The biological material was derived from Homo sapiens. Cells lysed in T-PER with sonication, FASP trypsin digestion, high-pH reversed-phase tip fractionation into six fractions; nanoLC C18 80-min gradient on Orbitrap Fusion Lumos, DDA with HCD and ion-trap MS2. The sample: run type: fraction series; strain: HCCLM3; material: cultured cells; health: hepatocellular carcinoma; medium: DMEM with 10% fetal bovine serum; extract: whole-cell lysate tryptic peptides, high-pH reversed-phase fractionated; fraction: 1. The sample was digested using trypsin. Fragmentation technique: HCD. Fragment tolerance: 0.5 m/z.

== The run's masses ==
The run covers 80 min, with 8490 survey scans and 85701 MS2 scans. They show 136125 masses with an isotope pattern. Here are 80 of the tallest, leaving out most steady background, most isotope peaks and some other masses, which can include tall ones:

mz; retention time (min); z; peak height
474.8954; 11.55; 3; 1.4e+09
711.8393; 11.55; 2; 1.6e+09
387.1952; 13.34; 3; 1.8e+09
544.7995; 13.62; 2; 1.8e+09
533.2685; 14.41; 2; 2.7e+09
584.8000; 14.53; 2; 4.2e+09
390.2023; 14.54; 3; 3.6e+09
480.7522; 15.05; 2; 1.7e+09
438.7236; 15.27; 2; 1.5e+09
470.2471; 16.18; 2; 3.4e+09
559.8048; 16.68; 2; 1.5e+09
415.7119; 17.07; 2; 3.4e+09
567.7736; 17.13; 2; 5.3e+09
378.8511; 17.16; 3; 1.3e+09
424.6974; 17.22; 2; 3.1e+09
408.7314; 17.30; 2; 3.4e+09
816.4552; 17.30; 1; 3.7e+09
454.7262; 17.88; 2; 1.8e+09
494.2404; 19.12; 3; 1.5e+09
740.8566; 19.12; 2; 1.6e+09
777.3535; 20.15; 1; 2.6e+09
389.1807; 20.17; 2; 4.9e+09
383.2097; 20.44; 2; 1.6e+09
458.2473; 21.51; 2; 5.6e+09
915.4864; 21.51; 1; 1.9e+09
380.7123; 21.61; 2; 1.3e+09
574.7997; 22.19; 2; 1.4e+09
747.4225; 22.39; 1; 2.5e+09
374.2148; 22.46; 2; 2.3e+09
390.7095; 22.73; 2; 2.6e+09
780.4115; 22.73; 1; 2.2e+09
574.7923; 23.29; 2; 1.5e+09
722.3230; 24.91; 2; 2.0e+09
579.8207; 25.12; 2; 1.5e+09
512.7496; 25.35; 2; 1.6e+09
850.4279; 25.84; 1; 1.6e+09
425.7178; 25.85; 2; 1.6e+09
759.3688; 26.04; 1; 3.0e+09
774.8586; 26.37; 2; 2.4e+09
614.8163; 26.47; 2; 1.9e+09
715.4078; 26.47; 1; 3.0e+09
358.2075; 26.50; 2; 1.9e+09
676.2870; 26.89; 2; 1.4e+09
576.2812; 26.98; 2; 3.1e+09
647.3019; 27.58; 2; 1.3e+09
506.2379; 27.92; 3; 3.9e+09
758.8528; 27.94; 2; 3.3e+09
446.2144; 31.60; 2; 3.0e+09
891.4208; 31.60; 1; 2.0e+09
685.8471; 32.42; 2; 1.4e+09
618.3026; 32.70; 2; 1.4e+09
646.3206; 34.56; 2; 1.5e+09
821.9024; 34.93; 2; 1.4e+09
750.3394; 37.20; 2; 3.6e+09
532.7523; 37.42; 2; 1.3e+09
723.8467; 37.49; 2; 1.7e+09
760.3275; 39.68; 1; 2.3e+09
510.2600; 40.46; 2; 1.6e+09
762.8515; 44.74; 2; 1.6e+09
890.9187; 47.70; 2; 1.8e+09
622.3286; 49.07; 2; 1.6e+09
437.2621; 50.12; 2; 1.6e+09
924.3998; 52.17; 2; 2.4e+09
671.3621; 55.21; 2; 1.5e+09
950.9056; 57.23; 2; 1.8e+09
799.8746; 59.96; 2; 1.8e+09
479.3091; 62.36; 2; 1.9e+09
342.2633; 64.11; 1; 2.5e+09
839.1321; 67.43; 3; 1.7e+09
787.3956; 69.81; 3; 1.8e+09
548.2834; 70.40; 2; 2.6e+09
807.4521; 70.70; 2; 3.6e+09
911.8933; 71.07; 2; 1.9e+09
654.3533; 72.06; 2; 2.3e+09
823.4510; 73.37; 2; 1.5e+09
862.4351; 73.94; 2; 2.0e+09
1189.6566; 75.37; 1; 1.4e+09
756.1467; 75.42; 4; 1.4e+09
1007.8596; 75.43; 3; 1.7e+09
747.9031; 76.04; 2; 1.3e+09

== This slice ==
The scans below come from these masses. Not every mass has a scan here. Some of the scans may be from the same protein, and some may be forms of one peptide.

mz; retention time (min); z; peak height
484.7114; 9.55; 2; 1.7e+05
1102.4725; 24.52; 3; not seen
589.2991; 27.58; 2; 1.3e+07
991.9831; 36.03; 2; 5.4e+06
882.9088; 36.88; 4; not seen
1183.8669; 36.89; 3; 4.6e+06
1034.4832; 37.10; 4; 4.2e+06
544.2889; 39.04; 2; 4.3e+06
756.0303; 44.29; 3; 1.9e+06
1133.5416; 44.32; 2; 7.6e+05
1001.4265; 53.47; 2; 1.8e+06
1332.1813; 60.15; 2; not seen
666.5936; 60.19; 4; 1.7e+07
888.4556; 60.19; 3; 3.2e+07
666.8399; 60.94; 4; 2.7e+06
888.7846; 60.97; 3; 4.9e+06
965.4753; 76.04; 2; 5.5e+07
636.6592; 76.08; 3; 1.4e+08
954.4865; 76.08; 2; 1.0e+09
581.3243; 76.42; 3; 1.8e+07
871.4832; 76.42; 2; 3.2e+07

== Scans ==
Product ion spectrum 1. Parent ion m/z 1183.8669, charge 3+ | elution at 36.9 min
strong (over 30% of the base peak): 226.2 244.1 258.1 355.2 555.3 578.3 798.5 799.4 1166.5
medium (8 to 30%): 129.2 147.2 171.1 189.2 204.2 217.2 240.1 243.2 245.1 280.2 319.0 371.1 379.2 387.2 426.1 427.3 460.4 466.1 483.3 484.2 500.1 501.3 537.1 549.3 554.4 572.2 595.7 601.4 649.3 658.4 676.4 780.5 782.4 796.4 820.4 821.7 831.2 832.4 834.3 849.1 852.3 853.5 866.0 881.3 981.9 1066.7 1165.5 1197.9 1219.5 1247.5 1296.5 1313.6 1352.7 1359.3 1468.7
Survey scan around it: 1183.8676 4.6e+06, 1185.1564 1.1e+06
Putative peptide: SENENQEQIEESKEQQEPSSGGSVVPTVQEPK and a sodium ion in place of a proton (+21.982 Da), position not fixed by the fragments
Estimated confidence: uncertain, 40%
Other candidates: something unlisted [uncertain, 60%]
Fragment matches:
y1-H2O	129.2
y1	147.2
a2	189.2
b2	217.2
y2-H2O	226.2
y2	244.1
y3-H2O	355.2
y4-H2O	483.3
y4	501.3
b5-H2O	578.3
y7-H2O	780.5
y7	798.5
b14^2	849.1
b7	853.5
y10-NH3	1066.7
y12	1197.9
b11	1352.7
y15	1468.7

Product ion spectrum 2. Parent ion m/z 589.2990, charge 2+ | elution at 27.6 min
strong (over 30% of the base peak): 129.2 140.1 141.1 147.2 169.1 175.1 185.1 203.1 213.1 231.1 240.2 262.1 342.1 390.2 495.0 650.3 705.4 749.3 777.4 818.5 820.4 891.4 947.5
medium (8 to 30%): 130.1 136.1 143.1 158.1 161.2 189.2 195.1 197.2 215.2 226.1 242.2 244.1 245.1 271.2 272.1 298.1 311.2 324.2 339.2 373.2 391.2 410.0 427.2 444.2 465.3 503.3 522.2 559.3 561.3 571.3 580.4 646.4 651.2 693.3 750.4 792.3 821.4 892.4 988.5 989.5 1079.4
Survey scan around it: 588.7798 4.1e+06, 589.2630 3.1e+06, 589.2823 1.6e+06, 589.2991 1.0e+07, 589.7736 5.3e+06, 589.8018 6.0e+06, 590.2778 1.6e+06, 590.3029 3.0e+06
Putative peptide: ETELDSLKDK
Estimated confidence: secure, 99%
Fragment matches:
y1-H2O	129.2
y1	147.2
a2	203.1
b2-H2O	213.1
b2	231.1
y2-H2O	244.1
y2	262.1
b3-H2O	342.1
y3-NH3	373.2
y3	390.2
y7^2	410.0
y4	503.3
parent-H2O^2	580.4
y6	705.4
y7	818.5
y8	947.5

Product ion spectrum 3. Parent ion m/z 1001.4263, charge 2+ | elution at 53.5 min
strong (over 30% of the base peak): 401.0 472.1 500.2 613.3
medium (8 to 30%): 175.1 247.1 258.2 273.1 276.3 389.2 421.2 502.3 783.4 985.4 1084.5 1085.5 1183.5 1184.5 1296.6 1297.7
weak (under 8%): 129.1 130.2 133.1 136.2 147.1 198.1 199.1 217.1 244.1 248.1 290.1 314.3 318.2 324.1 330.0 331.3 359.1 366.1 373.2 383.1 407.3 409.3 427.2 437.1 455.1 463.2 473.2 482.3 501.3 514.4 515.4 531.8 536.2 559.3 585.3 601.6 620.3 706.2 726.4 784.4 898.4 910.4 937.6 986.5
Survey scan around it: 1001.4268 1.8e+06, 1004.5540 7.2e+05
Putative peptide: TDMDNQ(+0.98)IVVSDYAQMDR
Estimated confidence: uncertain, 50%
Other candidates: TDMDN(+0.98)QIVVSDYAQMDR [uncertain, 45%]
Fragment matches, assuming the first:
Imm-Y	136.2
y1	175.1
b2-H2O	199.1
b2	217.1
y2-NH3	273.1
y2	290.1
b3-H2O	330.0
y3	421.2
b4	463.2
b5-H2O	559.3
y5	620.3
b6	706.2
y6	783.4
y6 isotope	784.4
y7	898.4
y8	985.4
y8 isotope	986.5
y9	1084.5
y9 isotope	1085.5
y10	1183.5
y10 isotope	1184.5
y11	1296.6
y11 isotope	1297.7

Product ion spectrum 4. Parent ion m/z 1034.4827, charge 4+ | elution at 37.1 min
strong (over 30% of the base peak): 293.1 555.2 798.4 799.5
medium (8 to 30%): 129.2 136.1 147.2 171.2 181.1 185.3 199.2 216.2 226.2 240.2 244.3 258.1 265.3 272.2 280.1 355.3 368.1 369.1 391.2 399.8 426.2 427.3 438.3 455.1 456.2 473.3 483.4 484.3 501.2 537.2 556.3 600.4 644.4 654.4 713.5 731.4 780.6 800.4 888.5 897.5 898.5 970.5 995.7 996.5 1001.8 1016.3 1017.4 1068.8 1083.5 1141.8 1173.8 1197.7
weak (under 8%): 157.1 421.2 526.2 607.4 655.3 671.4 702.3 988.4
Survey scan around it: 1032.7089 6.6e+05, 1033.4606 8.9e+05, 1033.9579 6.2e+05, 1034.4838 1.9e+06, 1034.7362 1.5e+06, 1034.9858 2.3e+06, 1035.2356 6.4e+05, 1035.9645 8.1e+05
Putative peptide: YEVSKSENENQEQIEESKEQQEPSSGGSVVPTVQEPK at M+1
Estimated confidence: outside chance, 30%
Other candidates: YEVSKSENEN(+0.98)QEQIEESKEQQEPSSGGSVVPTVQEPK [outside chance, 20%]; YEVSKSEN(+0.98)ENQEQIEESKEQQEPSSGGSVVPTVQEPK [outside chance, 20%]; something unlisted [outside chance, 30%]
Fragment matches, assuming the first:
y1-H2O	129.2
Imm-Y	136.1
y1	147.2
y2-H2O	226.2
y2	244.3
b2	293.1
y7^2	399.8
y4	501.2
y5	600.4
b5	607.4
y7	798.4
y7 isotope	799.5
y8	897.5
y8 isotope	898.5
y9	996.5
y10	1083.5
y12	1197.7

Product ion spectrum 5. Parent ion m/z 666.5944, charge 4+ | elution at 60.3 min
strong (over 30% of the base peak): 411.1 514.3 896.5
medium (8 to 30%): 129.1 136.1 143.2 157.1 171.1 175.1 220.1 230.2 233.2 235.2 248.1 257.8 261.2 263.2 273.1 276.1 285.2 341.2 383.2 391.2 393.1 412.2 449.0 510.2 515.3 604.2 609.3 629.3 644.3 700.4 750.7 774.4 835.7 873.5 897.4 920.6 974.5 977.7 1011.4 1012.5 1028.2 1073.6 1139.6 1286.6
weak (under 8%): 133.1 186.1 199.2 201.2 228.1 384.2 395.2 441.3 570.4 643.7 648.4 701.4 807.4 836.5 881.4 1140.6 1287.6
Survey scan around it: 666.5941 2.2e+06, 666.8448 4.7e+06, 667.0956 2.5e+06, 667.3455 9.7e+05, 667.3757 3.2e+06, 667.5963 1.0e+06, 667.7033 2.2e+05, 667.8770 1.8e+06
Putative peptide: C(+57.02)SYVVTNGLGINVFKDPVADPNKR
Estimated confidence: secure, 99%
Fragment matches:
a1	133.1
Imm-Y	136.1
y1-H2O	157.1
y1	175.1
a2	220.1
b2	248.1
y4^2	257.8
y2-H2O	285.2
a3	383.2
b3-H2O	393.1
b3	411.1
b3 isotope	412.2
b8^2	441.3
y8^2	449.0
b4	510.2
y4	514.3
y4 isotope	515.3
y10^2	570.4
b5	609.3
y5	629.3
y6	700.4
y6 isotope	701.4
y13^2	750.7
y15^2	835.7
b8	881.4
y8	896.5
y8 isotope	897.4
y17^2	920.6
y18^2	977.7
y9	1011.4
y9 isotope	1012.5
y19^2	1028.2
y10	1139.6
y10 isotope	1140.6
y11	1286.6
y11 isotope	1287.6

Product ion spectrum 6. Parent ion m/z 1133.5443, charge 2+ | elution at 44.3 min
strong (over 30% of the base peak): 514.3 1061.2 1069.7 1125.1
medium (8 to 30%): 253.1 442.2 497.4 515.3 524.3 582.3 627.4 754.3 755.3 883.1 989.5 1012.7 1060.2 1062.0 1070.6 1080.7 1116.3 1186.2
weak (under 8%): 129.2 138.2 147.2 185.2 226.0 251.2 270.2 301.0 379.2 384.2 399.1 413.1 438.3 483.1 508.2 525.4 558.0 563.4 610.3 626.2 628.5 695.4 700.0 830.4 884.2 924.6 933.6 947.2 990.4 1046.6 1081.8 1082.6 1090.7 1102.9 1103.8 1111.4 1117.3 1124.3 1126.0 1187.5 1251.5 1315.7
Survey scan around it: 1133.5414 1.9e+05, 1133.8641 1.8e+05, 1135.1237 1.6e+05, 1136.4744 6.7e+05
Putative peptide: IREDLPNLESSEETEQINK with a sodium ion in place of a proton (+21.982 Da) (unlocalised)
Estimated confidence: probable, 90%
Fragment matches:
y1-H2O	129.2
y1	147.2
b2-NH3	253.1
b2	270.2
b3	399.1
b4-NH3	497.4
b4	514.3
b4 isotope	515.3
b5-NH3	610.3
b5	627.4
b5 isotope	628.5
y6	754.3
b15^2 or y7	883.1
b8-H2O	933.6
y8	1012.7
b9	1080.7
y10	1186.2
y11	1315.7

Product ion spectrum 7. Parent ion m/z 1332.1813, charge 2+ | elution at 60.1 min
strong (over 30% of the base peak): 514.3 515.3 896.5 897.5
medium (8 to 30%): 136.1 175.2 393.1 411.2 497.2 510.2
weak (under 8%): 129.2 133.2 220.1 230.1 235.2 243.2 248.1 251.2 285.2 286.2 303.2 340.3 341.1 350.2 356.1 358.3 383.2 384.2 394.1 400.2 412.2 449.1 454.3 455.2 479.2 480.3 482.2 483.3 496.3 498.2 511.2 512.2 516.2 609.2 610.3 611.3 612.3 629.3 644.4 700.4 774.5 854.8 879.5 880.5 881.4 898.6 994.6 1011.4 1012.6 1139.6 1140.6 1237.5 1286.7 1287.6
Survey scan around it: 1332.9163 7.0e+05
Same neutral mass as scan 5, in a different charge state and at about the same time. Recurring here: scan 5's y1, y4, y5, y6, y8, y9, y10 and y11.
Putative peptide: C(+57.02)SYVVTNGLGINVFKDPVADPNKR
Estimated confidence: secure, 99%
Fragment matches:
a1	133.2
Imm-Y	136.1
y1	175.2
a2	220.1
b2-H2O	230.1
b2	248.1
y2-H2O	285.2
y2	303.2
a3	383.2
b3-H2O	393.1
y3-NH3	400.2
b3	411.2
b3 isotope	412.2
a4	482.2
y4-H2O	496.3
y4-NH3	497.2
y4-NH3 isotope	498.2
b4	510.2
b4 isotope	511.2
y4	514.3
y4 isotope	515.3
b5	609.2
y5-H2O	611.3
y5	629.3
y6	700.4
y8-NH3	879.5
y8	896.5
y8 isotope	897.5
y9	1011.4
y9 isotope	1012.6
y10	1139.6
y10 isotope	1140.6
y11	1286.7
y11 isotope	1287.6

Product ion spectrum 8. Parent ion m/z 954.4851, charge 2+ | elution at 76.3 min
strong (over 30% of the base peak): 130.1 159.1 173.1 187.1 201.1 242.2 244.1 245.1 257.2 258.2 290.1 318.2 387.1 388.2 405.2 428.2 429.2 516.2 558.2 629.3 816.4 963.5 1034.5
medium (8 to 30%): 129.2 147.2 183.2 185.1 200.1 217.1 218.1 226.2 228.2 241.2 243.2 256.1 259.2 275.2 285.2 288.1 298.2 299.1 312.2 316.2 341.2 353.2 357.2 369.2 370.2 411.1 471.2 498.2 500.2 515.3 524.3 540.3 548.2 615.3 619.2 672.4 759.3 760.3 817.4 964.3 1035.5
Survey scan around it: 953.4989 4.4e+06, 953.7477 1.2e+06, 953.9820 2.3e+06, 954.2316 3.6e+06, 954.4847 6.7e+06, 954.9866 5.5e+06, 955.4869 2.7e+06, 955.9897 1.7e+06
Putative peptide: MWSIENIAFGSGGGLLQK
Estimated confidence: secure, 99%
Fragment matches:
y1	147.2
Imm-W	159.1
y2-H2O	257.2
y2	275.2
a2	290.1
b2	318.2
b3-H2O	387.1
b3	405.2
b4-H2O	500.2
y5-H2O	540.3
y5	558.2
y6	615.3
a5	619.2
b5-H2O	629.3
y7	672.4
y8	759.3
y9	816.4
y9 isotope	817.4
y10	963.5
y10 isotope	964.3
y11	1034.5
y11 isotope	1035.5

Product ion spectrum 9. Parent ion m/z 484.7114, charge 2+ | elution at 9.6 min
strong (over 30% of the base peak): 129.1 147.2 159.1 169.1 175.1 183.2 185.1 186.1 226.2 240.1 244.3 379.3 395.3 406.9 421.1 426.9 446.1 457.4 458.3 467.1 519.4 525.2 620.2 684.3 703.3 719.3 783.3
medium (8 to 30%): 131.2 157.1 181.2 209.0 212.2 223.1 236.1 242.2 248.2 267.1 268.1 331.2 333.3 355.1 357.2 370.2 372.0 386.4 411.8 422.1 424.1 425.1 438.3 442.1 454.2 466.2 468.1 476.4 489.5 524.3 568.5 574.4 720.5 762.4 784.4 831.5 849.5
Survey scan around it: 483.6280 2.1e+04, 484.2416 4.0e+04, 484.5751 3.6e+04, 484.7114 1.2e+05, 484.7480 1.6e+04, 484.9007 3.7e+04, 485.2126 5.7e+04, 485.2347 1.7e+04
Putative peptide: GQVC(+57.02)EM(+15.99)TK
Estimated confidence: secure, 99%
Fragment matches:
y1-H2O	129.1
y1	147.2
b2-NH3	169.1
b2	186.1
y2	248.2
y3	395.3
y4	524.3
b5	574.4
y5	684.3
b6-H2O	703.3
y6	783.3
y6 isotope	784.4

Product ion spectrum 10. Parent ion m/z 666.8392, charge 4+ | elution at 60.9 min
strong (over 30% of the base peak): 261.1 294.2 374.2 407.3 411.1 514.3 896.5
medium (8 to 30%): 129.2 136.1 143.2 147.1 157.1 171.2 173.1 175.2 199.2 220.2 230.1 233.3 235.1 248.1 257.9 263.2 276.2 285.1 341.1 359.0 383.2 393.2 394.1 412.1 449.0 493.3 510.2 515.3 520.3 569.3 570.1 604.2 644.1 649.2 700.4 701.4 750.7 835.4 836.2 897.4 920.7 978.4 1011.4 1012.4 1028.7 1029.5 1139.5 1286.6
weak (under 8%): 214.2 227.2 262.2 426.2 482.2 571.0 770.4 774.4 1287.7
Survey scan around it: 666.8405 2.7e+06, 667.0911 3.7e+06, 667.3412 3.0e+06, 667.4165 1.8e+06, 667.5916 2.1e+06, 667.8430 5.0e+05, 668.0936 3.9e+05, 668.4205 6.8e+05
Against scan 5, the neutral mass is about 0.98 Da heavier. Recurring here: scan 5's y8, y8^2, y9, y10, y11, y13^2, y17^2 and y19^2.
Putative peptide: C(+57.02)SYVVTN(+0.98)GLGINVFKDPVADPNKR
Estimated confidence: probable, 85%
Other candidates: something unlisted [outside chance, 15%]
Fragment matches:
Imm-Y	136.1
y1-H2O	157.1
y1	175.2
b2-H2O	230.1
b2	248.1
y4^2	257.9
y2-H2O	285.1
a3	383.2
b3-H2O	393.2
b3-H2O isotope	394.1
b3	411.1
b3 isotope	412.1
y8^2	449.0
a4	482.2
b4	510.2
y4	514.3
y4 isotope	515.3
y11^2	644.1
y6	700.4
y6 isotope	701.4
y13^2	750.7
y15^2 or y23^3	835.4
y8	896.5
y8 isotope	897.4
y17^2	920.7
b9-NH3 or y18^2	978.4
y9	1011.4
y9 isotope	1012.4
y19^2	1028.7
y10	1139.5
y11	1286.6
y11 isotope	1287.7

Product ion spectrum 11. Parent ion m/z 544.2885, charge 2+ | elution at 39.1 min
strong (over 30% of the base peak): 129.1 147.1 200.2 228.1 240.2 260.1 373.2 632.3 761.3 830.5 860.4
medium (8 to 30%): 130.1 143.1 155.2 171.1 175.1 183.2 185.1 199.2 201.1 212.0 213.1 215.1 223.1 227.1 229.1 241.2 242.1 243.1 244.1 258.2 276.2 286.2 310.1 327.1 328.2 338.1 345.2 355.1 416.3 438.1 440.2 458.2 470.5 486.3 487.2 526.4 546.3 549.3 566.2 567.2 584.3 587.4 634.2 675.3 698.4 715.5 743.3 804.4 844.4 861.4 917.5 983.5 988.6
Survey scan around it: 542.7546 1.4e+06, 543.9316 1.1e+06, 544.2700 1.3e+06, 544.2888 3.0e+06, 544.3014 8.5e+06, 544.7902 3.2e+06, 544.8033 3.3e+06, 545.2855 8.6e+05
Putative peptide: ARVEEASTPK
Estimated confidence: secure, 99%
Fragment matches:
y1-H2O	129.1
y1	147.1
a2	200.2
y2-NH3	227.1
b2	228.1
y2	244.1
b3	327.1
y3	345.2
b4-H2O	438.1
y5-NH3	486.3
y6	632.3
b7	743.3
y7	761.3
b8	844.4
y8	860.4
y8 isotope	861.4

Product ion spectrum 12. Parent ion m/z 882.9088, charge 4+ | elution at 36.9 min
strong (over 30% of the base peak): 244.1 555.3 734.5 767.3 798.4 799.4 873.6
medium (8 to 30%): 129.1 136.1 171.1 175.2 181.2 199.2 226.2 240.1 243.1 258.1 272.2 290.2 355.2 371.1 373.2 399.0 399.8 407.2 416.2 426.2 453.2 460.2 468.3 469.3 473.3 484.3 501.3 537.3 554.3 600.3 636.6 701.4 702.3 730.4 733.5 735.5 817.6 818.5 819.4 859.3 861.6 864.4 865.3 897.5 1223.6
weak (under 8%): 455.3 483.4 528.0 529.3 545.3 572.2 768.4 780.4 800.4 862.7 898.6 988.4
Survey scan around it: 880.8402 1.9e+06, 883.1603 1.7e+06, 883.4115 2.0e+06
Putative peptide: SENENQEQIEESKEQQEPSSGGSVVPTVQEPK at M+1
Estimated confidence: probable, 85%
Other candidates: something unlisted [outside chance, 15%]
Fragment matches:
y1-H2O	129.1
y2-H2O	226.2
y2	244.1
y3-H2O	355.2
y3	373.2
y7^2	399.8
b4	460.2
y4-H2O	483.4
y4	501.3
y5	600.3
y6	701.4
y21^3	733.5
y7-H2O	780.4
y7	798.4
y8	897.5
y8 isotope	898.6

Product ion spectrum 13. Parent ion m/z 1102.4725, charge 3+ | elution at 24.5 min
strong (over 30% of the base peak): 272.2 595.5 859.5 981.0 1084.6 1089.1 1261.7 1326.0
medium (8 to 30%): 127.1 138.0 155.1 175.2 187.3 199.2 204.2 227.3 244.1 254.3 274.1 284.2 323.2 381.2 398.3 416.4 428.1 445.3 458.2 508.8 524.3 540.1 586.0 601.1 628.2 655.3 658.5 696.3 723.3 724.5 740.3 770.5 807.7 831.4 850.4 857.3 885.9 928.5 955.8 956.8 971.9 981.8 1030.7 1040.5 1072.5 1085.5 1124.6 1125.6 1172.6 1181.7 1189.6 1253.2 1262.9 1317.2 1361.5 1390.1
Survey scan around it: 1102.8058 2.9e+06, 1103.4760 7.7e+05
Putative peptide: GPEGGEGAEC(+57.02)GGASEGGEGQNGGDAAPARPPAGEPR
Estimated confidence: secure, 99%
Fragment matches:
a2	127.1
b2	155.1
y1	175.2
y2	272.2
b3	284.2
b4-H2O	323.2
y4	458.2
y10^2	524.3
y12^2	595.5
b8	655.3
y7	723.3
y7 isotope	724.5
y18^2	859.5
y21^2	981.0
y23^2	1089.1
y24^2	1124.6
y12-NH3 or y26-H2O^2	1172.6
y26^2	1181.7
y12	1189.6
y27^2	1261.7
y28-H2O^2	1317.2
y28^2	1326.0
y30^2	1390.1

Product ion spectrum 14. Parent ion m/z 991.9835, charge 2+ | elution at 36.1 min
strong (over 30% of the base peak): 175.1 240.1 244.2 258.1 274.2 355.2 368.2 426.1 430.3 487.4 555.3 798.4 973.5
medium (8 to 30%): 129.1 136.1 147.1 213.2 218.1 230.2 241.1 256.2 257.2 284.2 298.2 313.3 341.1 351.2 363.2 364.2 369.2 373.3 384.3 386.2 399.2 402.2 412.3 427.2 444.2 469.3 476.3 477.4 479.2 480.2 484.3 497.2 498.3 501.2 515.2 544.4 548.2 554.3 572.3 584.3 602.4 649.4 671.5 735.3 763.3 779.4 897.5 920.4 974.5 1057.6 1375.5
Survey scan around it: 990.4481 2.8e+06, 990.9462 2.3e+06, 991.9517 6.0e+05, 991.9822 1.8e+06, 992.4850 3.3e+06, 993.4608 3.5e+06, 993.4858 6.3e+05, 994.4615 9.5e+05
Putative peptide: EQQEPSSGGSVVPTVQEPK
Estimated confidence: secure, 98%
Fragment matches:
y1-H2O	129.1
y1	147.1
a2	230.2
b2-H2O	240.1
y2	244.2
b2	258.1
y3-H2O	355.2
b3-H2O	368.2
y3	373.3
b3	386.2
y4-NH3	484.3
b4-H2O	497.2
y4	501.2
b4	515.2
a5	584.3
y7	798.4
y8	897.5

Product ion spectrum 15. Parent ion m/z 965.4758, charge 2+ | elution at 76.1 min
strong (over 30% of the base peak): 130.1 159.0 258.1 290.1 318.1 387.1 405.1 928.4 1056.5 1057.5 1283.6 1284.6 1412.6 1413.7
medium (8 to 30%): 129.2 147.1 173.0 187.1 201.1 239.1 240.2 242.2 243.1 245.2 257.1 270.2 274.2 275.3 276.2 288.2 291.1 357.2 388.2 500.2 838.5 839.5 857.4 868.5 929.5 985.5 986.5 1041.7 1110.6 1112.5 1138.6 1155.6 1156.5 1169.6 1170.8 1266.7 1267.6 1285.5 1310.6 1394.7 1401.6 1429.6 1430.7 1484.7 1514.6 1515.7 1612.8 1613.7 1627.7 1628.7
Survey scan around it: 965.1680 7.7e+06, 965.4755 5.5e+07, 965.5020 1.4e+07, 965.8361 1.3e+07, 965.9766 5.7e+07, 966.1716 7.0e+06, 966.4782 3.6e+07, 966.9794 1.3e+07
Putative peptide: no peptide assigned

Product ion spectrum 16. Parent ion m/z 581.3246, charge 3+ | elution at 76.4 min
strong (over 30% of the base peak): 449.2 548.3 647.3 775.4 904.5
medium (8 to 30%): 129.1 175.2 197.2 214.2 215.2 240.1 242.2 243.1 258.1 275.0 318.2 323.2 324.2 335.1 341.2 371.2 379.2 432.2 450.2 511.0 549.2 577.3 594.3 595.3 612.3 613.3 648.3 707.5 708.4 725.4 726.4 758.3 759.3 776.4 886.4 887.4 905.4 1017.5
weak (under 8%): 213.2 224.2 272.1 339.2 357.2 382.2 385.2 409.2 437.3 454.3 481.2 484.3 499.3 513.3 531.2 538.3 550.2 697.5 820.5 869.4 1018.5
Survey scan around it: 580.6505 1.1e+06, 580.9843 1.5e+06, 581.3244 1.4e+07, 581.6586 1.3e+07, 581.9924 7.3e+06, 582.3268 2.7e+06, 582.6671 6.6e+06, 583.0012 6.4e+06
Putative peptide: QIVLTGILEQVVNC(+57.02)R
Estimated confidence: secure, 99%
Fragment matches:
y1	175.2
a2	214.2
b2-H2O	224.2
b2	242.2
y2-NH3	318.2
b3-H2O	323.2
b3-NH3 or y5^2	324.2
y2	335.1
b3	341.2
y3-NH3	432.2
b4-NH3	437.3
y3	449.2
y3 isotope	450.2
b4	454.3
b9^2	484.3
y4-NH3	531.2
b5-NH3	538.3
y4	548.3
y4 isotope	549.2
y10^2 or b6-H2O	594.3
b6	612.3
b6 isotope	613.3
y5	647.3
y5 isotope	648.3
b7-H2O	707.5
b7	725.4
b7 isotope	726.4
y6-NH3	758.3
y6-NH3 isotope	759.3
y6	775.4
y6 isotope	776.4
b8-H2O	820.5
y7-H2O	886.4
y7-NH3	887.4
y7	904.5
y7 isotope	905.4
y8	1017.5
y8 isotope	1018.5

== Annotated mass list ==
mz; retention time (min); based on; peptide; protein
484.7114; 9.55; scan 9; GQVC(+57.02)EM(+15.99)TK; TAX1BP1
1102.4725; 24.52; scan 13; GPEGGEGAEC(+57.02)GGASEGGEGQNGGDAAPARPPAGEPR; ZNF579
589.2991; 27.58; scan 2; ETELDSLKDK; TAX1BP1
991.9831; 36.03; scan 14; EQQEPSSGGSVVPTVQEPK; TMX3
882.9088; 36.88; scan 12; SENENQEQIEESKEQQEPSSGGSVVPTVQEPK at M+1; TMX3
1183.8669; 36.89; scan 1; SENENQEQIEESKEQQEPSSGGSVVPTVQEPK and a sodium ion in place of a proton (+21.982 Da), position not fixed by the fragments (only a guess); TMX3, if the peptide is right
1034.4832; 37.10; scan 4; YEVSKSENENQEQIEESKEQQEPSSGGSVVPTVQEPK at M+1 (only a guess); TMX3, if the peptide is right
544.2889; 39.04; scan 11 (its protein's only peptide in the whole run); ARVEEASTPK; ATN1 (rests on one peptide)
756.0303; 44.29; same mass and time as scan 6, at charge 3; IREDLPNLESSEETEQINK and a sodium ion in place of a proton (+21.982 Da), position not fixed by the fragments; VPS35
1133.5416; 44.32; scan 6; IREDLPNLESSEETEQINK plus a sodium ion in place of a proton (+21.982 Da), site not determined; VPS35
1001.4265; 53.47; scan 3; TDMDNQ(+0.98)IVVSDYAQMDR (site uncertain); CCT4
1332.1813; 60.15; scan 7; C(+57.02)SYVVTNGLGINVFKDPVADPNKR; NAMPT
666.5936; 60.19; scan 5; C(+57.02)SYVVTNGLGINVFKDPVADPNKR; NAMPT
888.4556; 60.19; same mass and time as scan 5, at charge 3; C(+57.02)SYVVTNGLGINVFKDPVADPNKR; NAMPT
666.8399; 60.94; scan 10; C(+57.02)SYVVTN(+0.98)GLGINVFKDPVADPNKR; NAMPT
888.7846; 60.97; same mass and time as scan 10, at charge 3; C(+57.02)SYVVTN(+0.98)GLGINVFKDPVADPNKR; NAMPT
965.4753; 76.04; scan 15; unknown; -
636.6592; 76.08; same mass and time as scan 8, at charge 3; MWSIENIAFGSGGGLLQK; NAMPT
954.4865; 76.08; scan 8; MWSIENIAFGSGGGLLQK; NAMPT
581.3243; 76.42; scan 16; QIVLTGILEQVVNC(+57.02)R; VPS35
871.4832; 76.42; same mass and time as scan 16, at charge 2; QIVLTGILEQVVNC(+57.02)R; VPS35

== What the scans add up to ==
- Scans 2 and 9: 2 peptides of Tax1-binding protein 1 (TAX1BP1, Q86VP1). These scans cover residues 249-258 and 522-529 of its 789 residues.
- Scans 5, 7, 8 and 10: 2 peptides of Nicotinamide phosphoribosyltransferase (NAMPT, P43490). These scans cover residues 372-389 and 401-424 of its 491 residues.
- Scans 6 and 16: 2 peptides of Vacuolar protein sorting-associated protein 35 (VPS35, Q96QK1). These scans cover residues 240-254 and 750-768 of its 796 residues.
- Scans 12 and 14: 2 peptides of Protein disulfide-isomerase TMX3 (TMX3, Q96JJ7). These scans cover residues 415-446 of its 454 residues. Scans 1 and 4 may belong here too.